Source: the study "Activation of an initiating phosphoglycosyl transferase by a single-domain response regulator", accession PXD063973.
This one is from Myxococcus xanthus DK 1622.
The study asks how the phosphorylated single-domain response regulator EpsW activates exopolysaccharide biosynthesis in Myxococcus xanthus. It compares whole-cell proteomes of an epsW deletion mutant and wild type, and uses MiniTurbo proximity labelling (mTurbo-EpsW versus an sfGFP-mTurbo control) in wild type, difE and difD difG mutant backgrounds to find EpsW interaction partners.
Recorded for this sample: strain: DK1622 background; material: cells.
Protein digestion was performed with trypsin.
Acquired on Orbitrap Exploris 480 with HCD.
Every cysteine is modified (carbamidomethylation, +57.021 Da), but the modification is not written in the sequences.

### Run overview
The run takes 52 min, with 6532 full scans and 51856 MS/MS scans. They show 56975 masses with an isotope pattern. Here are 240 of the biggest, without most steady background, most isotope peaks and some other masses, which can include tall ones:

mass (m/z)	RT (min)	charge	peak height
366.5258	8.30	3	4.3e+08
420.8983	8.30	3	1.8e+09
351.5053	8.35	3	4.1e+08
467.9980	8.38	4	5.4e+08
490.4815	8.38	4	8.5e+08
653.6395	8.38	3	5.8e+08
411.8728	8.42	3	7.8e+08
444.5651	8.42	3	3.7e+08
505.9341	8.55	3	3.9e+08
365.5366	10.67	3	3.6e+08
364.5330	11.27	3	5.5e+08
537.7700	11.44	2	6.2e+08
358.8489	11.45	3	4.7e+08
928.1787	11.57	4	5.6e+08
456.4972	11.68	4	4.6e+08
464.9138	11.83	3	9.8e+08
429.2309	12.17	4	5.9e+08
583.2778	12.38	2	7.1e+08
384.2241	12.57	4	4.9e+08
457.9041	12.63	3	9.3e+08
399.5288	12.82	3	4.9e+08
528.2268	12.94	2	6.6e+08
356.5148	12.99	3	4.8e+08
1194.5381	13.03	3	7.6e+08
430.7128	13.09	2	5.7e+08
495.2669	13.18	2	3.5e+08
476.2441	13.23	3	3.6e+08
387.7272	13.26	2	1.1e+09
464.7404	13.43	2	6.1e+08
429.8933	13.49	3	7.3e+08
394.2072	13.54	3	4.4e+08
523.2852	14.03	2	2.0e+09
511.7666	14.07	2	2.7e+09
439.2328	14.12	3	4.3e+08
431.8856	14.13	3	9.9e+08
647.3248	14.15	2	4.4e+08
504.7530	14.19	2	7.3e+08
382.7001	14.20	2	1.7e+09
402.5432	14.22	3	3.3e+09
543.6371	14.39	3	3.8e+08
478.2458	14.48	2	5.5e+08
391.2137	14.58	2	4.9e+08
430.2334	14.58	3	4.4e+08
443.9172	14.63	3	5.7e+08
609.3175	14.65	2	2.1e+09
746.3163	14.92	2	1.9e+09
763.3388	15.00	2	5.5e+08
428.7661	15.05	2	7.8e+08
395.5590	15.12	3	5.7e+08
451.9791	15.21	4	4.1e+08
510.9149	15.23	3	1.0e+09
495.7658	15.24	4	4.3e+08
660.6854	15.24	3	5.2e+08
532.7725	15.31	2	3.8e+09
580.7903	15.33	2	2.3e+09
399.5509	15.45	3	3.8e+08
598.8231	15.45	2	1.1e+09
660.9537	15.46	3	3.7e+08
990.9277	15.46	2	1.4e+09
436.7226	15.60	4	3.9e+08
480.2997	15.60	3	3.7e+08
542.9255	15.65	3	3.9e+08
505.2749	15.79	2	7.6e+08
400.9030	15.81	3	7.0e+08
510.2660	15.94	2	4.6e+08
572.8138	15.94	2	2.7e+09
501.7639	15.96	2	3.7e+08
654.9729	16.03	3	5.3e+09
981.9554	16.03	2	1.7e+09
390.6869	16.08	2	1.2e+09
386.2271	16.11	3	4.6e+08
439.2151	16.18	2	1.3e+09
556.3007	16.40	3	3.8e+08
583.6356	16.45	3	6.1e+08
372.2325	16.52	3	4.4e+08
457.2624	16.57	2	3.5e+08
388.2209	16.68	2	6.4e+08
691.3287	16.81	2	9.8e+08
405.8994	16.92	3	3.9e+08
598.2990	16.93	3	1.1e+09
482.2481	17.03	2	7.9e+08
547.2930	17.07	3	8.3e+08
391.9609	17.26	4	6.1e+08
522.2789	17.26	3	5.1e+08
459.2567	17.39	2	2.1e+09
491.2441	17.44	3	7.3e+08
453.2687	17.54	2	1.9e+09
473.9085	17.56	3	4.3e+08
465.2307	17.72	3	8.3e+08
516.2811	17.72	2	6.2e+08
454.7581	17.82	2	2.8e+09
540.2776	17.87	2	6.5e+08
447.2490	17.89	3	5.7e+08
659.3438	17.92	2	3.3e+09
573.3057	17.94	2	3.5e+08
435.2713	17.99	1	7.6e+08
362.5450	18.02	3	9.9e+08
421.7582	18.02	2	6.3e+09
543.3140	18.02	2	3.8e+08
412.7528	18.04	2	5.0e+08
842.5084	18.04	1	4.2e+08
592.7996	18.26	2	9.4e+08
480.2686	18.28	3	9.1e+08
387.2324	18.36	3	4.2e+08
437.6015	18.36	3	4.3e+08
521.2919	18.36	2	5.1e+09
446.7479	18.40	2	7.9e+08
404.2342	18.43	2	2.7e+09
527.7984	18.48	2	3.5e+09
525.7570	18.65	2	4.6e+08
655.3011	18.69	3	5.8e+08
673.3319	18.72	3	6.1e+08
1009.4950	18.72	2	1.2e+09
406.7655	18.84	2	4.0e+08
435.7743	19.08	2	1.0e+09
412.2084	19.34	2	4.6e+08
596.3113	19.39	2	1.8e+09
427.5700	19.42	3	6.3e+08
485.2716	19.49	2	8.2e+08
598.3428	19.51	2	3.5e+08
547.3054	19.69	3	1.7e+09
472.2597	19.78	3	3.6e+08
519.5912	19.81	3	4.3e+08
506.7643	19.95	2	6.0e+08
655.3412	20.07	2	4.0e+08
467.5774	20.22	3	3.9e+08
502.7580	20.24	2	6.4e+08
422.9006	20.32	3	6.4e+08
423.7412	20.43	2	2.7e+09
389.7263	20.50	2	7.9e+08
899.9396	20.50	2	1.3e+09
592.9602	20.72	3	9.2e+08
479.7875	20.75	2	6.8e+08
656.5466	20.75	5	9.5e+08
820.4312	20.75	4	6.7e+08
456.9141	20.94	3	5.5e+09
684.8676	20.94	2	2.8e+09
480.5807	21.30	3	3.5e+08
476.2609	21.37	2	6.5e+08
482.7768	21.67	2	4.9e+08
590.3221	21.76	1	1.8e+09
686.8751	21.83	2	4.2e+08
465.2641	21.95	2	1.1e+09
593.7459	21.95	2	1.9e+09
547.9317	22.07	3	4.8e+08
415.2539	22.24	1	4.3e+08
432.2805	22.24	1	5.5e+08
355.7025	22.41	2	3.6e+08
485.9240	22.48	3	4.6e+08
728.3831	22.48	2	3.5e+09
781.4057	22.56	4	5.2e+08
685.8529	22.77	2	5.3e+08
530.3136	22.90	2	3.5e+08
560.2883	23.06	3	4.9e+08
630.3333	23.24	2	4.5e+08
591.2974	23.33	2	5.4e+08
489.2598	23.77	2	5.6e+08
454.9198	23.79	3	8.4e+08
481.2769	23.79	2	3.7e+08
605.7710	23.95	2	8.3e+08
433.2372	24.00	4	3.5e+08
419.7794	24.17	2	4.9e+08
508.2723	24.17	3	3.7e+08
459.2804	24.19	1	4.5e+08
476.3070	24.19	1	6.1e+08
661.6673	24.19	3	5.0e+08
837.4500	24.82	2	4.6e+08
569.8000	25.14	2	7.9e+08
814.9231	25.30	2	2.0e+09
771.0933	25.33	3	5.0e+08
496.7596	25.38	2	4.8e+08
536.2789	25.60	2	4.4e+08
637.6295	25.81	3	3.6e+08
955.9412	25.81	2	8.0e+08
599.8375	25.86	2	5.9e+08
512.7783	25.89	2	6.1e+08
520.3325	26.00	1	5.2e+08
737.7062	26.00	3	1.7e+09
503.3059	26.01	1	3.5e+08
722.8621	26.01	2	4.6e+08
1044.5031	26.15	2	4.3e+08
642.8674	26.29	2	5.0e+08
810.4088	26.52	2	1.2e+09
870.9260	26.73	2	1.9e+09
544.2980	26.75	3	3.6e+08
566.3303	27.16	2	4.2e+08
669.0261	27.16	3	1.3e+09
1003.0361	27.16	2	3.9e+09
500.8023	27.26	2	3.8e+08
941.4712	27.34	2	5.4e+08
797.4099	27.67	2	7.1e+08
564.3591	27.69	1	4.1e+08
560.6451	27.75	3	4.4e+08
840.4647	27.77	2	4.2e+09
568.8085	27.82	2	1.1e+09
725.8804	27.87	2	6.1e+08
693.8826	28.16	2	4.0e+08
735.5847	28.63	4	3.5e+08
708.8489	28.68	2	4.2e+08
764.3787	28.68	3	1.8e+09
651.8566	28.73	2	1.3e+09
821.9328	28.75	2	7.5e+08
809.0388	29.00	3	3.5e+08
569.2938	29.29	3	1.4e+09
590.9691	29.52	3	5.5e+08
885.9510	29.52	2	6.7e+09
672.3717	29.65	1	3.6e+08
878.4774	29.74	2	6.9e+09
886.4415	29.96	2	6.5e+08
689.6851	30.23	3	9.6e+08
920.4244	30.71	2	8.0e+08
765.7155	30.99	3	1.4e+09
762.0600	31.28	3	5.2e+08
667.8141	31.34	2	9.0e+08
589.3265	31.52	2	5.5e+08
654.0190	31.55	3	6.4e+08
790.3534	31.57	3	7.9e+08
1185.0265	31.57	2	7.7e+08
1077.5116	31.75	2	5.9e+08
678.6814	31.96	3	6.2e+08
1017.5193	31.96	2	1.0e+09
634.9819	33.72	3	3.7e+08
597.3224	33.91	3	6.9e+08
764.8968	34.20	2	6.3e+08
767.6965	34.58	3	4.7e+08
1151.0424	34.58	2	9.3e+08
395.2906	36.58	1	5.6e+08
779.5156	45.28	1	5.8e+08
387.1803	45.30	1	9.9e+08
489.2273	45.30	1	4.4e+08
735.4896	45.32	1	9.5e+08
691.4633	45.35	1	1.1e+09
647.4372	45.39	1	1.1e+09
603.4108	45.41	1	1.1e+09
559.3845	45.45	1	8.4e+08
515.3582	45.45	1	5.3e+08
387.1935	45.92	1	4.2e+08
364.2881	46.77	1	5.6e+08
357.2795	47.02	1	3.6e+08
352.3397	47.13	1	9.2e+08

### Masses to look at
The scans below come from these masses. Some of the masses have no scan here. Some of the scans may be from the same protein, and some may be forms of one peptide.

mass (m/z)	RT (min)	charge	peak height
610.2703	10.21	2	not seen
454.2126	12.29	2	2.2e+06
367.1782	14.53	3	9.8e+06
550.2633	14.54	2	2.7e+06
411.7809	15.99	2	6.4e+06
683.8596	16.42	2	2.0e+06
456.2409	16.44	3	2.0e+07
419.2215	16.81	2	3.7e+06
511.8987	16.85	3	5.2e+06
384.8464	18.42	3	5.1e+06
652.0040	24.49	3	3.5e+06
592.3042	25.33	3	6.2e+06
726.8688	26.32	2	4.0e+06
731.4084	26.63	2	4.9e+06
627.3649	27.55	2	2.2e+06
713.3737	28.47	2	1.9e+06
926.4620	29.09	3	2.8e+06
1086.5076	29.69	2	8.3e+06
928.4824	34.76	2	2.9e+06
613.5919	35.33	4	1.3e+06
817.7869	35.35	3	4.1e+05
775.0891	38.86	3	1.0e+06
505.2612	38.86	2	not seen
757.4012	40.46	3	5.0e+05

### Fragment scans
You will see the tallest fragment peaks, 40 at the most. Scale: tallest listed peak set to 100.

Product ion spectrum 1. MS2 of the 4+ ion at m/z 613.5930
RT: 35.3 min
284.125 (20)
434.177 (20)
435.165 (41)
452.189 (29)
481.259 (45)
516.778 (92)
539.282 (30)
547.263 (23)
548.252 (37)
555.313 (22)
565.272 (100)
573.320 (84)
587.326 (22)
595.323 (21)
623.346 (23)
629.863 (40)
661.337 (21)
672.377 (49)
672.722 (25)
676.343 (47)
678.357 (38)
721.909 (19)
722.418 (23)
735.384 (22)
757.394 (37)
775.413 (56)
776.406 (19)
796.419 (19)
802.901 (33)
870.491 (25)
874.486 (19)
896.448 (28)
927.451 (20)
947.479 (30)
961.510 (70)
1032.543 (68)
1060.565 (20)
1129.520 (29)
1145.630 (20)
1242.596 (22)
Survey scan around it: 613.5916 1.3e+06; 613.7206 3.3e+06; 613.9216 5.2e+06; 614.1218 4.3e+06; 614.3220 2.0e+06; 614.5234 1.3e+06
Interpretation: KTPSAQPGEIVVALIEDEATVKR
Estimated confidence: high, 90%
Other candidates: nothing close
Protein: LexA repressor (lexA, Q1D406)
Ion assignments:
y10++ 587.326
b6-H2O+ 595.323
y12++ 672.377
y13++ 721.909
b9+ 896.448
y8+ 947.479
y9+ 1060.565
Probable co-eluting peptide: QHDALLGAEDPKLSEMALLASVVHTYQK (5+), giving b4+ 452.189, y4+ 539.282, b5+ 565.272, y5+ 676.343, b6+ 678.357, y6+ 775.413, y8+ 961.510, y9+ 1032.543, y10+ 1145.630

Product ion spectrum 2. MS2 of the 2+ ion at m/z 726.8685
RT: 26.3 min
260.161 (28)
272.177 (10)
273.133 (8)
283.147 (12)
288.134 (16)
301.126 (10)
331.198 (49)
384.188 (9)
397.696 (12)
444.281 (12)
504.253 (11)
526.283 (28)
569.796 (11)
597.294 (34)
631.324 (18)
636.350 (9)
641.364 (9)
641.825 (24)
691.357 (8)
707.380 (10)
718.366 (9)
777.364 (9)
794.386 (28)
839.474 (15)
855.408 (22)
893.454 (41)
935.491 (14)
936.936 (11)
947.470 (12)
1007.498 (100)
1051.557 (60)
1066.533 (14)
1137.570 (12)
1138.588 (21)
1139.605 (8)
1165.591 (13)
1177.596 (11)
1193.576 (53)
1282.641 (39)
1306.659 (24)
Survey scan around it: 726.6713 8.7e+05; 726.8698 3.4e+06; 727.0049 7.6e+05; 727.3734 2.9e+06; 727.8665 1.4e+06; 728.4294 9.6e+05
Interpretation: not identified

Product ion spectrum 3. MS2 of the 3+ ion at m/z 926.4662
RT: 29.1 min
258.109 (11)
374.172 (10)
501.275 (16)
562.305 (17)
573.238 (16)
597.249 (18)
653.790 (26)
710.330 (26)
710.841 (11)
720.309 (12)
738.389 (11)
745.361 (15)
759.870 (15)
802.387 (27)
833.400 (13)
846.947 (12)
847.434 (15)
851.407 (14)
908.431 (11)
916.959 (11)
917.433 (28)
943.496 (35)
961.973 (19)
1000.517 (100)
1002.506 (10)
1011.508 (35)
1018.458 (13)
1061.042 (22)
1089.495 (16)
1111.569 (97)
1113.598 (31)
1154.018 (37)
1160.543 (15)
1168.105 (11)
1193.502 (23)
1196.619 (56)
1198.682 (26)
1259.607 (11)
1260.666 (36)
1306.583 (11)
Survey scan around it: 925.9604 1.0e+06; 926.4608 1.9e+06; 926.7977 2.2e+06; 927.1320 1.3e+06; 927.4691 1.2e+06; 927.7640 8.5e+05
Interpretation: GEAQGITVVDDYGHHPTEVLATLAGAR
Estimated confidence: high, 90%
Other candidates: nothing close
Protein: UDP-N-acetylmuramate--L-alanine ligase (murC, Q1D0T1)
Ion assignments:
b3+ 258.109
y16++ 846.947
y18++ 961.973
y19-H2O++ 1002.506
y19++ 1011.508
y20++ 1061.042
y21++ 1111.569
y22++ 1168.105
y23++ 1196.619
y12+ 1198.682

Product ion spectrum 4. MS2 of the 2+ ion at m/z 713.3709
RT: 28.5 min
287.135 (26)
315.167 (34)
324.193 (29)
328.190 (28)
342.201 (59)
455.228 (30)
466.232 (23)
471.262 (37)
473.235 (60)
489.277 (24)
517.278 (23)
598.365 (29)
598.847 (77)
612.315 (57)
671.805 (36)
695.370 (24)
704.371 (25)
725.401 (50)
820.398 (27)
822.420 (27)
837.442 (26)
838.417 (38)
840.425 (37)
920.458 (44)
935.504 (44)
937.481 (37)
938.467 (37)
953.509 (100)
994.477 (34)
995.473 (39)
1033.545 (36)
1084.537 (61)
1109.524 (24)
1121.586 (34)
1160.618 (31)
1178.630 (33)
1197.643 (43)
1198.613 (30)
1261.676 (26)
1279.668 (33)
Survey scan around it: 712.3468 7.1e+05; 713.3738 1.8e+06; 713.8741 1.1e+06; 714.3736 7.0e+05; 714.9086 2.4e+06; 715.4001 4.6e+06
Interpretation: EVLFVDHLPAGTAG
Estimated confidence: very high, 99%
Other candidates: nothing close
Protein: DUF4230 domain-containing protein (MXAN_6327, Q1CYS1)
Ion assignments:
y4-H2O+ 287.135
b3-H2O+ 324.193
b3+ 342.201
y6-H2O+ 455.228
b4-H2O+ 471.262
y6+ 473.235
b4+ 489.277
parent-H2O++ 704.371
y9-H2O+ 820.398
b7-H2O+ 822.420
y9+ 838.417
b7+ 840.425
b8-H2O+ 935.504
y10+ 937.481
b8+ 953.509
y11+ 1084.537
b10+ 1121.586
b11-H2O+ 1160.618
b11+ 1178.630
y12+ 1197.643
b12-H2O+ 1261.676
b12+ 1279.668

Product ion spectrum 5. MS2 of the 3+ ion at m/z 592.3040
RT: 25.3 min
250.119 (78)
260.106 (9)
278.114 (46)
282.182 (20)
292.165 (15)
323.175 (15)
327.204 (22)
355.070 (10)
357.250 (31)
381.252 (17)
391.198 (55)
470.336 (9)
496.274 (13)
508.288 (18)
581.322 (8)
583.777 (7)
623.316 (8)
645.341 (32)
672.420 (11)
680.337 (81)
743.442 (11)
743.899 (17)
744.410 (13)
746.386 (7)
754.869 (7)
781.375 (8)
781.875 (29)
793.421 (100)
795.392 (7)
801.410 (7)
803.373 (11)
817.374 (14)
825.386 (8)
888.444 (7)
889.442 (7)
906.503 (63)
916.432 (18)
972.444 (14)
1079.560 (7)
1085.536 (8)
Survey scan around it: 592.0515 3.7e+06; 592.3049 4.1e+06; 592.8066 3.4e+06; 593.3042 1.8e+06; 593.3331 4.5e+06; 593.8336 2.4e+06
Interpretation: no reliable match

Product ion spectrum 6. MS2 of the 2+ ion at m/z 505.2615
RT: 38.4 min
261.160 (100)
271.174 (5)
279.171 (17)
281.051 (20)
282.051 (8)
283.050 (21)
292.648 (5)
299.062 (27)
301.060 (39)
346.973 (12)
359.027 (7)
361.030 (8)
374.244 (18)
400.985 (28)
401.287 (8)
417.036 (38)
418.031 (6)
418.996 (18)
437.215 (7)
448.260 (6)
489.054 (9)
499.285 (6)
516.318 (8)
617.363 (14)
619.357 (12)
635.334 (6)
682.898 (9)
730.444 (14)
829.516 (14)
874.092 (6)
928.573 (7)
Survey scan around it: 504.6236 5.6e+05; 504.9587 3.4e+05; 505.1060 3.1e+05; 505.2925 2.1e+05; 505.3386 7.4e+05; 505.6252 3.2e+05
Interpretation: none found
A peptide near this m/z would explain some peaks: FGLEHVVLTDLIR (3+), giving y3+ 401.287, y4+ 516.318, y5+ 617.363, y6+ 730.444, y7+ 829.516

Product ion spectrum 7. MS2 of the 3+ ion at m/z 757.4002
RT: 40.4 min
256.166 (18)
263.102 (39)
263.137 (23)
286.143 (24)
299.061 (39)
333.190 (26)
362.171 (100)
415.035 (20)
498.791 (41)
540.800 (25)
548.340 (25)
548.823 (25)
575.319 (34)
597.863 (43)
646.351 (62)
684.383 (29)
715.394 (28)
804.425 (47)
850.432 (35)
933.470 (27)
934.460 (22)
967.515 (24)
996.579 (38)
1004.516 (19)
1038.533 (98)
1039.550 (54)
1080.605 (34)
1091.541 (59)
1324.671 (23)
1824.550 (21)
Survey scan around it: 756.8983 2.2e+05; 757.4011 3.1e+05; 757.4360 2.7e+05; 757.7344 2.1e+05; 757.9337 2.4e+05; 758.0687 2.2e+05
Interpretation: EGVLGEPATLLVSAESAAELASR
Estimated confidence: high, 90%
Other candidates: nothing close
Protein: histidine kinase (MXAN_0399, Q1DFA3)
Ion assignments:
b3+ 286.143
y3+ 333.190
y5+ 575.319
y6+ 646.351
y8+ 804.425
y9+ 933.470
b10+ 967.515
y10+ 1004.516
b11+ 1080.605
y11+ 1091.541

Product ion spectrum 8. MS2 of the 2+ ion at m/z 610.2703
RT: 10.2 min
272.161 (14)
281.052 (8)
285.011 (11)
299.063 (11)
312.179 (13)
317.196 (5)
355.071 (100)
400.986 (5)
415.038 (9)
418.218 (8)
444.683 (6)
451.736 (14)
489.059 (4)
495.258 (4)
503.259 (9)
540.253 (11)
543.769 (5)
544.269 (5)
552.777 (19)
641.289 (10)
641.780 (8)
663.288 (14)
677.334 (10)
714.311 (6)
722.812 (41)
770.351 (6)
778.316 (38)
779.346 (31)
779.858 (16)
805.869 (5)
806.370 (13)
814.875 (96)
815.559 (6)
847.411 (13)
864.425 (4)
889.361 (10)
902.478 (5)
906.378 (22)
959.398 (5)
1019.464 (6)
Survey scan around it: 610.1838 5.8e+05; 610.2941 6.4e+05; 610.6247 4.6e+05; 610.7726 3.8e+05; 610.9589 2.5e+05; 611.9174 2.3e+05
Interpretation: EALQDCGEAAR
Estimated confidence: very high, 99%
Other candidates: nothing close
Protein: Uncharacterized protein (MXAN_0804, Q1DE56)
Ion assignments:
y3+ 317.196
y8-H2O++ 444.683
y5+ 503.259
y6+ 663.288
y7+ 778.316
y8-NH3+ 889.361
y8+ 906.378
y9+ 1019.464

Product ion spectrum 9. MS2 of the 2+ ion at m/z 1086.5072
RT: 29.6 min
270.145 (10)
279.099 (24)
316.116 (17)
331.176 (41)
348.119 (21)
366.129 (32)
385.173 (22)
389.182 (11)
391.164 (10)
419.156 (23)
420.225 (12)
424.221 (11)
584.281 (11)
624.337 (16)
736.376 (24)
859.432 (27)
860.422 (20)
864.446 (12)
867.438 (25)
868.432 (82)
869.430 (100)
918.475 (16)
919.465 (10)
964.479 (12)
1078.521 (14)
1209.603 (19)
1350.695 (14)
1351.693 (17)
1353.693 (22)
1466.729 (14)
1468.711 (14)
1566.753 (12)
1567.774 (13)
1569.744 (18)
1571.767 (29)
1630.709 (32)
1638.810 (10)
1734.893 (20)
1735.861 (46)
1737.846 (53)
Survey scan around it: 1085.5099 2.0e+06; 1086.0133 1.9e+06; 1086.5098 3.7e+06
Interpretation: no reliable match

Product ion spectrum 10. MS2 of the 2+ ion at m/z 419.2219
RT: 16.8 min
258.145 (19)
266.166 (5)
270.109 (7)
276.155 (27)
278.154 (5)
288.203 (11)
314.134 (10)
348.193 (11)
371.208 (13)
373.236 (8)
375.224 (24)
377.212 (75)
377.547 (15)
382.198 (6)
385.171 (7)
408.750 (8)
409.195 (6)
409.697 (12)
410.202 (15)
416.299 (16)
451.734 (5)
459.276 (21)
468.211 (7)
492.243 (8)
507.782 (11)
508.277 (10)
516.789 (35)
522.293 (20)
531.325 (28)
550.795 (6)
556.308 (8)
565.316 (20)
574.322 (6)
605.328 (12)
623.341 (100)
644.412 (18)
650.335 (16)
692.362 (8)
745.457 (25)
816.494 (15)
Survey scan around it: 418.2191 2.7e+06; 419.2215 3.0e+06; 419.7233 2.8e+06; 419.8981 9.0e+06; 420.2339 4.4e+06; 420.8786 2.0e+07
Interpretation: DVTFVEK
Estimated confidence: very high, 99%
Other candidates: nothing close
Protein: UDP-N-acetylmuramate--L-alanine ligase (murC, Q1D0T1)
Ion assignments:
y2-H2O+ 258.145
y2+ 276.155
int VTF 348.193
y3+ 375.224
y4+ 522.293
y5-H2O+ 605.328
y5+ 623.341
Probable co-eluting peptide: GAPDTATLDKLR (3+), giving y2+ 288.203, y3+ 416.299, y4+ 531.325, y5+ 644.412, y6+ 745.457, y7+ 816.494

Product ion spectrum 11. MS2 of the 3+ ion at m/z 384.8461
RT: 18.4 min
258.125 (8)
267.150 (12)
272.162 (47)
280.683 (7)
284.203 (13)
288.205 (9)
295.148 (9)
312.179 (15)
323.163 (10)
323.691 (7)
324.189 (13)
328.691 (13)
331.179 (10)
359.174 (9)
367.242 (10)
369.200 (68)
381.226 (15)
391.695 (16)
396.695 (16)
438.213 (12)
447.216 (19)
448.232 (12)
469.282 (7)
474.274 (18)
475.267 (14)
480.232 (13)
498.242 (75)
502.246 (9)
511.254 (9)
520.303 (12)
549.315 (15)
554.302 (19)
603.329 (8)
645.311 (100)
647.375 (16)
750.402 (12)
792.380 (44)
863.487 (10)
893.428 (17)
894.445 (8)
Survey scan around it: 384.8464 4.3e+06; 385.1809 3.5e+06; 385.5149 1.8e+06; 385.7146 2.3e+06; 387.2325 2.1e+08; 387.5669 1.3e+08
Interpretation: MGATFFEGHR
Estimated confidence: very high, 99%
Other candidates: nothing close
Protein: UDP-N-acetylmuramate--L-alanine ligase (murC, Q1D0T1)
Ion assignments:
y2-NH3+ 295.148
y2+ 312.179
y5++ 323.163
y3+ 369.200
y6++ 396.695
y7-H2O++ 438.213
y7++ 447.216
y4-H2O+ 480.232
y4+ 498.242
y9-H2O++ 502.246
y9++ 511.254
y5+ 645.311
y6+ 792.380
y7+ 893.428

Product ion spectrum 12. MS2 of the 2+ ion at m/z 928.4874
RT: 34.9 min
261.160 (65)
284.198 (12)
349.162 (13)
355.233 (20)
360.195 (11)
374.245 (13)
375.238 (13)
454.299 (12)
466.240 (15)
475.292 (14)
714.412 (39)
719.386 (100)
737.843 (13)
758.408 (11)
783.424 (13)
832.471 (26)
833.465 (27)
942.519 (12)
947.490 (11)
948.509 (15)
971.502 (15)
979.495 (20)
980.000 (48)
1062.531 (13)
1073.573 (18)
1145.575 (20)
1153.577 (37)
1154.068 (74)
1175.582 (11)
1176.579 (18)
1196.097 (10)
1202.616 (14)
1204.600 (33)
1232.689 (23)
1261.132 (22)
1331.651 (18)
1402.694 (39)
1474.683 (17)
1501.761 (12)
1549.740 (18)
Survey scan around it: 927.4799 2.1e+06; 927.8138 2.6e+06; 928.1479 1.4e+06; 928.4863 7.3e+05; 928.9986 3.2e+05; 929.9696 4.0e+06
Interpretation: AVIAVAEEMDIPLETVR
Estimated confidence: high, 90%
Other candidates: nothing close
Protein: UDP-N-acetylmuramate--L-alanine ligase (murC, Q1D0T1)
Ion assignments:
b3+ 284.198
b4+ 355.233
y3+ 375.238
b5+ 454.299
y6+ 714.412
b8+ 783.424
y8+ 942.519
y9+ 1073.573
y10+ 1202.616
y11+ 1331.651
y12+ 1402.694
y13+ 1501.761

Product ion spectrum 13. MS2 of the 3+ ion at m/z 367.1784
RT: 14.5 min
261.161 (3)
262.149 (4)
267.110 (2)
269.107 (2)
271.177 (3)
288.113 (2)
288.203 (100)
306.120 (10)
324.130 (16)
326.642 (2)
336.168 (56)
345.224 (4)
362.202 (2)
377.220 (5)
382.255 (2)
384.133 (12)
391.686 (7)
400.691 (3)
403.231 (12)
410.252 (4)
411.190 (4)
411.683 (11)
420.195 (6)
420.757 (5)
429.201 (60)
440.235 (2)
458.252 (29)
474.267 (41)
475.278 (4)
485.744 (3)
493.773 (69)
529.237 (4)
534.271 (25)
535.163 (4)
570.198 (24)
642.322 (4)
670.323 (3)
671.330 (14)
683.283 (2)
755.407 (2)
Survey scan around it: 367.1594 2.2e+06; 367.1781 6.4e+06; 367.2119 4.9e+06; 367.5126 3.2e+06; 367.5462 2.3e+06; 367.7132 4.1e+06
Interpretation: EIGEHMDIR
Estimated confidence: very high, 99%
Other candidates: nothing close
Protein: LexA repressor (lexA, Q1D406)
Ion assignments:
int EH 267.110
int HM 269.107
y2-NH3+ 271.177
y2+ 288.203
int GEH-H2O 306.120
int GEH 324.130
y5++ 336.168
int HMD 384.133
y6-H2O++ 391.686
y6++ 400.691
y3+ 403.231
b4-H2O+ 411.190
y7-H2O++ 420.195
b4+ 429.201
y8++ 485.744
y4+ 534.271
y5+ 671.330

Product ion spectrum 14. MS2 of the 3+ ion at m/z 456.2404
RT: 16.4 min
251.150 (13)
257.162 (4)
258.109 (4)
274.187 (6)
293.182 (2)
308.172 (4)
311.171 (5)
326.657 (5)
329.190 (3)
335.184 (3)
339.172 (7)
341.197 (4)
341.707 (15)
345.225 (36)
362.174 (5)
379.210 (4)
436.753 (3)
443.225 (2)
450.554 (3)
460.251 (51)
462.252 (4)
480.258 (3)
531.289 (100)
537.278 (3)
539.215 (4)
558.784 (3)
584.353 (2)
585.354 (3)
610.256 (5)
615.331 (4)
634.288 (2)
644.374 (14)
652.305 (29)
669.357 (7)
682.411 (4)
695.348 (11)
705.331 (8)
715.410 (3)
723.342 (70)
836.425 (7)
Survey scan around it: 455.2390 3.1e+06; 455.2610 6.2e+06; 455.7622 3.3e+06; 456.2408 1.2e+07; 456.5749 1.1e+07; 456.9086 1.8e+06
Interpretation: IHGATGDALADAVR
Estimated confidence: very high, 99%
Other candidates: nothing close
Protein: UDP-N-acetylmuramate--L-alanine ligase (murC, Q1D0T1)
Ion assignments:
b2+ 251.150
y2-NH3+ 257.162
int ADA 258.109
y2+ 274.187
b3+ 308.172
b7++ 326.657
y3+ 345.225
b8++ 362.174
b4+ 379.210
y4-NH3+ 443.225
y4+ 460.251
b5+ 480.258
y5+ 531.289
b6+ 537.278
y12++ 558.784
y6+ 644.374
b7+ 652.305
a8+ 695.348
b8-H2O+ 705.331
y7+ 715.410
b8+ 723.342
b9+ 836.425

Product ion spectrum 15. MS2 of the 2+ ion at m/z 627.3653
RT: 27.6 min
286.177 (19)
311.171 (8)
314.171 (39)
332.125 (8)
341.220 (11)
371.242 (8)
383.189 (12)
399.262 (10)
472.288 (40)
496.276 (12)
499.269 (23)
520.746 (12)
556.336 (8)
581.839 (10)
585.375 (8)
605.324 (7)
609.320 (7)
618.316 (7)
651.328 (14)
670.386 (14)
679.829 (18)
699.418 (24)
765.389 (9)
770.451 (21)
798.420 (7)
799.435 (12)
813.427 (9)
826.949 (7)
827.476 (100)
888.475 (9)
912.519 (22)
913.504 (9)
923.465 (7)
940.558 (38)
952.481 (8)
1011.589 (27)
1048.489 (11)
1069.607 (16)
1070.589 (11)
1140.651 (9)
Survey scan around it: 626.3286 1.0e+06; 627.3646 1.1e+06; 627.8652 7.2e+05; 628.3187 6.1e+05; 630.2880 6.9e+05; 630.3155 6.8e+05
Interpretation: LAELGANLPSLR
Estimated confidence: very high, 99%
Other candidates: nothing close
Protein: histidine kinase (MXAN_0399, Q1DFA3)
Ion assignments:
a3+ 286.177
b3+ 314.171
y4+ 472.288
y5+ 585.375
y6+ 699.418
y7+ 770.451
y8+ 827.476
y9+ 940.558
y10+ 1069.607
y11+ 1140.651

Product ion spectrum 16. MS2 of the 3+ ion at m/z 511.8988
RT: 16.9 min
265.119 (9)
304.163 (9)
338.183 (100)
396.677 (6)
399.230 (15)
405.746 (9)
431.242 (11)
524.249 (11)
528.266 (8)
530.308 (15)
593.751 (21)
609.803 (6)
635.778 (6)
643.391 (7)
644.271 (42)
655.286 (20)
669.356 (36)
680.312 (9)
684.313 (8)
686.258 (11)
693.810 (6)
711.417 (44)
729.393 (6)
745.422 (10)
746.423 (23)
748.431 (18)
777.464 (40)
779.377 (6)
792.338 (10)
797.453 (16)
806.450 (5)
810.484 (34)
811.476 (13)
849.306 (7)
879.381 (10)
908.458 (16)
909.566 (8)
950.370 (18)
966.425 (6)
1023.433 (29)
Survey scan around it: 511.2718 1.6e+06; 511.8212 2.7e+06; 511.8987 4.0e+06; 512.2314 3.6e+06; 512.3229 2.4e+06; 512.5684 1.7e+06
Interpretation: FVTYGSSHMADYR
Estimated confidence: very high, 99%
Other candidates: nothing close
Protein: UDP-N-acetylmuramate--L-alanine ligase (murC, Q1D0T1)
Ion assignments:
y2+ 338.183
y6++ 396.677
y4+ 524.249
y10++ 593.751
y11++ 644.271
y5+ 655.286
y12++ 693.810
y6+ 792.338
y7+ 879.381
y8+ 966.425
y9+ 1023.433

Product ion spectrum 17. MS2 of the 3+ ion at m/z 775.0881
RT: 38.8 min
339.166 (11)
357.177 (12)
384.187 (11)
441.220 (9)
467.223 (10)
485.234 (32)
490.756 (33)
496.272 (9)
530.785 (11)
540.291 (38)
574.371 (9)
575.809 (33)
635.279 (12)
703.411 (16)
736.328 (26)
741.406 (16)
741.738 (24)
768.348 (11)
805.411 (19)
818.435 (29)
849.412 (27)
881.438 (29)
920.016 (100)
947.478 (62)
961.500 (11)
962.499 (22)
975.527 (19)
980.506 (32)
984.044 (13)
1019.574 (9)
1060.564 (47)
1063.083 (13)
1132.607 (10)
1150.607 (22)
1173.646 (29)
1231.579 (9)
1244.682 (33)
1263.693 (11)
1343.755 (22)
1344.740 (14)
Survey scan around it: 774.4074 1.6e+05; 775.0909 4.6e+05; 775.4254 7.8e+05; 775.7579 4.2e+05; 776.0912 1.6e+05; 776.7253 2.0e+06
Relative to scan 1, this peptide measures about 128.10 Da lighter. The peaks in common include that scan's y8+ and y9+. Moved by the same mass: that scan's b9+ to 768.348 (b8+ here).
Interpretation: TPSAQPGEIVVALIEDEATVKR
Estimated confidence: high, 90%
Other candidates: PTSAQPGEIVVALIEDEATVKR - very low, 5%
Two adjacent residues could be the other way round.
Protein: LexA repressor (lexA, Q1D406)
Ion assignments (best match):
b4-H2O+ 339.166
b4+ 357.177
int PSAQ 384.187
b5-H2O+ 467.223
b5+ 485.234
y9++ 530.785
y5+ 574.371
y6+ 703.411
y21+++ 741.406
y21+++ 13C 741.738
b8+ 768.348
y7+ 818.435
b9+ 881.438
y17++ 920.016
y8+ 947.478
b10-H2O+ 962.499
y18-NH3++ 975.527
b10+ 980.506
y18++ 984.044
y9+ 1060.564
y20++ 1063.083
b12-H2O+ 1132.607
b12+ 1150.607
y10+ 1173.646
y11+ 1244.682
b13+ 1263.693
y12+ 1343.755

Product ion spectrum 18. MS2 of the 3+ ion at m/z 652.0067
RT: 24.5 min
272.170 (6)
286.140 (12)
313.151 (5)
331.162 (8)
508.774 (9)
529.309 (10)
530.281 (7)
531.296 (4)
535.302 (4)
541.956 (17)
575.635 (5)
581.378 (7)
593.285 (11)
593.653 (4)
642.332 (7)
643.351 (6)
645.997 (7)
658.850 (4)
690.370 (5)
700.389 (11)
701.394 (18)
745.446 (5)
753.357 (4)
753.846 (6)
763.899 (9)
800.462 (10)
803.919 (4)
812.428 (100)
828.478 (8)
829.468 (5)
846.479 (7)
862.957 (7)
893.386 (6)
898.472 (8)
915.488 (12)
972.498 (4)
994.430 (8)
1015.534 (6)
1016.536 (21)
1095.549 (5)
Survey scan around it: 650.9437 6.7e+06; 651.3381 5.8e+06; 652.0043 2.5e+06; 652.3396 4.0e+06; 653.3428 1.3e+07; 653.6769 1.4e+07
Interpretation: GTATPFERPPELEPSLGR
Estimated confidence: high, 90%
Other candidates: nothing close
Protein: TPR domain protein (MXAN_3017, Q1D7Z7)
Ion assignments:
b4-H2O+ 313.151
b4+ 331.162
y5+ 529.309
y15+++ 575.635
parent-H2O+++ 645.997
y12++ 690.370
y13++ 763.899
y14-NH3++ 803.919
y14++ 812.428
y15++ 862.957
y16++ 898.472
Probable co-eluting peptide: DGITDVGLAHFR (2+), giving b3+ 286.140, y4+ 530.281, y6+ 700.389, y9+ 1015.534

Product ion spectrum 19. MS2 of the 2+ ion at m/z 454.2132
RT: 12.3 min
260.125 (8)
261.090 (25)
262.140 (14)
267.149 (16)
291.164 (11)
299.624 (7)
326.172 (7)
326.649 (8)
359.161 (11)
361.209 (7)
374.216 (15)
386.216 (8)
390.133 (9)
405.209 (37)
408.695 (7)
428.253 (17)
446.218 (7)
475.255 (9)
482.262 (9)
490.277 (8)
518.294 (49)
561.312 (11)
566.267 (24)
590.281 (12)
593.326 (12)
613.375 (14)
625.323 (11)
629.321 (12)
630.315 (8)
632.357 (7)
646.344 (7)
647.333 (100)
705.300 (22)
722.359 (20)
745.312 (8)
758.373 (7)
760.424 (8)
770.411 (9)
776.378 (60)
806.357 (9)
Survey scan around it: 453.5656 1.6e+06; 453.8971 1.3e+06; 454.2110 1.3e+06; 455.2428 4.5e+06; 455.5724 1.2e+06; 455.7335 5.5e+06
Interpretation: MEELTER
Estimated confidence: very high, 99%
Other candidates: nothing close
Protein: LexA repressor (lexA, Q1D406)
Ion assignments:
b2+ 261.090
b3+ 390.133
y3+ 405.209
y4+ 518.294
y5-H2O+ 629.321
y5-NH3+ 630.315
y5+ 647.333
y6-H2O+ 758.373
y6+ 776.378

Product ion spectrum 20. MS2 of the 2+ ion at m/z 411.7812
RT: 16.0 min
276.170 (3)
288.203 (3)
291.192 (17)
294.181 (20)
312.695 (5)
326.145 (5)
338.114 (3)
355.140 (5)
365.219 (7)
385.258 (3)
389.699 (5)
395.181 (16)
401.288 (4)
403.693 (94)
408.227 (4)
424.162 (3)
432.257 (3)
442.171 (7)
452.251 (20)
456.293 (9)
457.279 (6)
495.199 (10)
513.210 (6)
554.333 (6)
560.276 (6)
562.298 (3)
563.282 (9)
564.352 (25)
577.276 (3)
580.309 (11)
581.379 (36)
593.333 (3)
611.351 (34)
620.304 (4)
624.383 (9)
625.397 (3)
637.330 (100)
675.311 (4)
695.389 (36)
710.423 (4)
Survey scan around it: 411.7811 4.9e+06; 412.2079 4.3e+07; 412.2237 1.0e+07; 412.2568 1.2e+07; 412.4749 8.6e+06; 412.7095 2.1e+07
Interpretation: KIPVIPR
Estimated confidence: moderate, 70%
Other candidates: something else - very low, 30%
Protein: UDP-N-acetylmuramate--L-alanine ligase (murC, Q1D0T1), if the peptide is right
Ion assignments:
y5++ 291.192
y3+ 385.258
y5-NH3+ 564.352
y5+ 581.379
Probable co-eluting peptide: WGQSAFK (2+), giving y2+ 294.181, y3+ 365.219, y4+ 452.251, y5+ 580.309, y6+ 637.330

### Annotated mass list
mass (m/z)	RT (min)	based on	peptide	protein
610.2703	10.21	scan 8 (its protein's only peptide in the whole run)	EALQDCGEAAR	Uncharacterized protein (Q1DE56) (rests on one peptide)
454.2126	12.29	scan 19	MEELTER	lexA
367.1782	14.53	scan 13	EIGEHMDIR	lexA
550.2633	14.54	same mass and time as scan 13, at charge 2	EIGEHMDIR	lexA
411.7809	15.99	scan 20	KIPVIPR (uncertain)	murC, if the peptide is right
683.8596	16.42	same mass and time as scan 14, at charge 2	IHGATGDALADAVR	murC
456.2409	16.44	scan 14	IHGATGDALADAVR	murC
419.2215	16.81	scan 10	DVTFVEK	murC
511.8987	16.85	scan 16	FVTYGSSHMADYR	murC
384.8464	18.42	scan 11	MGATFFEGHR	murC
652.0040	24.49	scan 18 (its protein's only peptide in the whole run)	GTATPFERPPELEPSLGR	TPR domain protein (Q1D7Z7) (rests on one peptide)
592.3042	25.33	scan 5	unassigned	-
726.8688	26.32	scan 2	unassigned	-
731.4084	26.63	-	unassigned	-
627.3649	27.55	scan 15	LAELGANLPSLR	histidine kinase (Q1DFA3)
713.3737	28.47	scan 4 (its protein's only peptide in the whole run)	EVLFVDHLPAGTAG	DUF4230 domain-containing protein (Q1CYS1) (rests on one peptide)
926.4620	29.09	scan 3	GEAQGITVVDDYGHHPTEVLATLAGAR	murC
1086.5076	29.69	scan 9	unassigned	-
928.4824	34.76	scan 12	AVIAVAEEMDIPLETVR	murC
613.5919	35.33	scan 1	KTPSAQPGEIVVALIEDEATVKR	lexA
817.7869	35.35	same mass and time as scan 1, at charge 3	KTPSAQPGEIVVALIEDEATVKR	lexA
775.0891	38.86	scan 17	TPSAQPGEIVVALIEDEATVKR	lexA
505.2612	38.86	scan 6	unassigned	-
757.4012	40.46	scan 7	EGVLGEPATLLVSAESAAELASR	histidine kinase (Q1DFA3)

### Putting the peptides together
- Scans 1, 13, 17 and 19: 4 peptides of LexA repressor (lexA, Q1D406). These scans cover residues 1-7, 30-38 and 151-173 of its 222 residues.
- Scans 3, 10, 11, 12, 14 and 16: 6 peptides of UDP-N-acetylmuramate--L-alanine ligase (murC, Q1D0T1). These scans cover residues 59-68, 242-254, 294-310, 327-353, 402-415 and 421-427 of its 472 residues. Scan 20 may belong here too.
- Scans 7 and 15: 2 peptides of histidine kinase (MXAN_0399, Q1DFA3). These scans cover residues 45-67 and 125-136 of its 875 residues.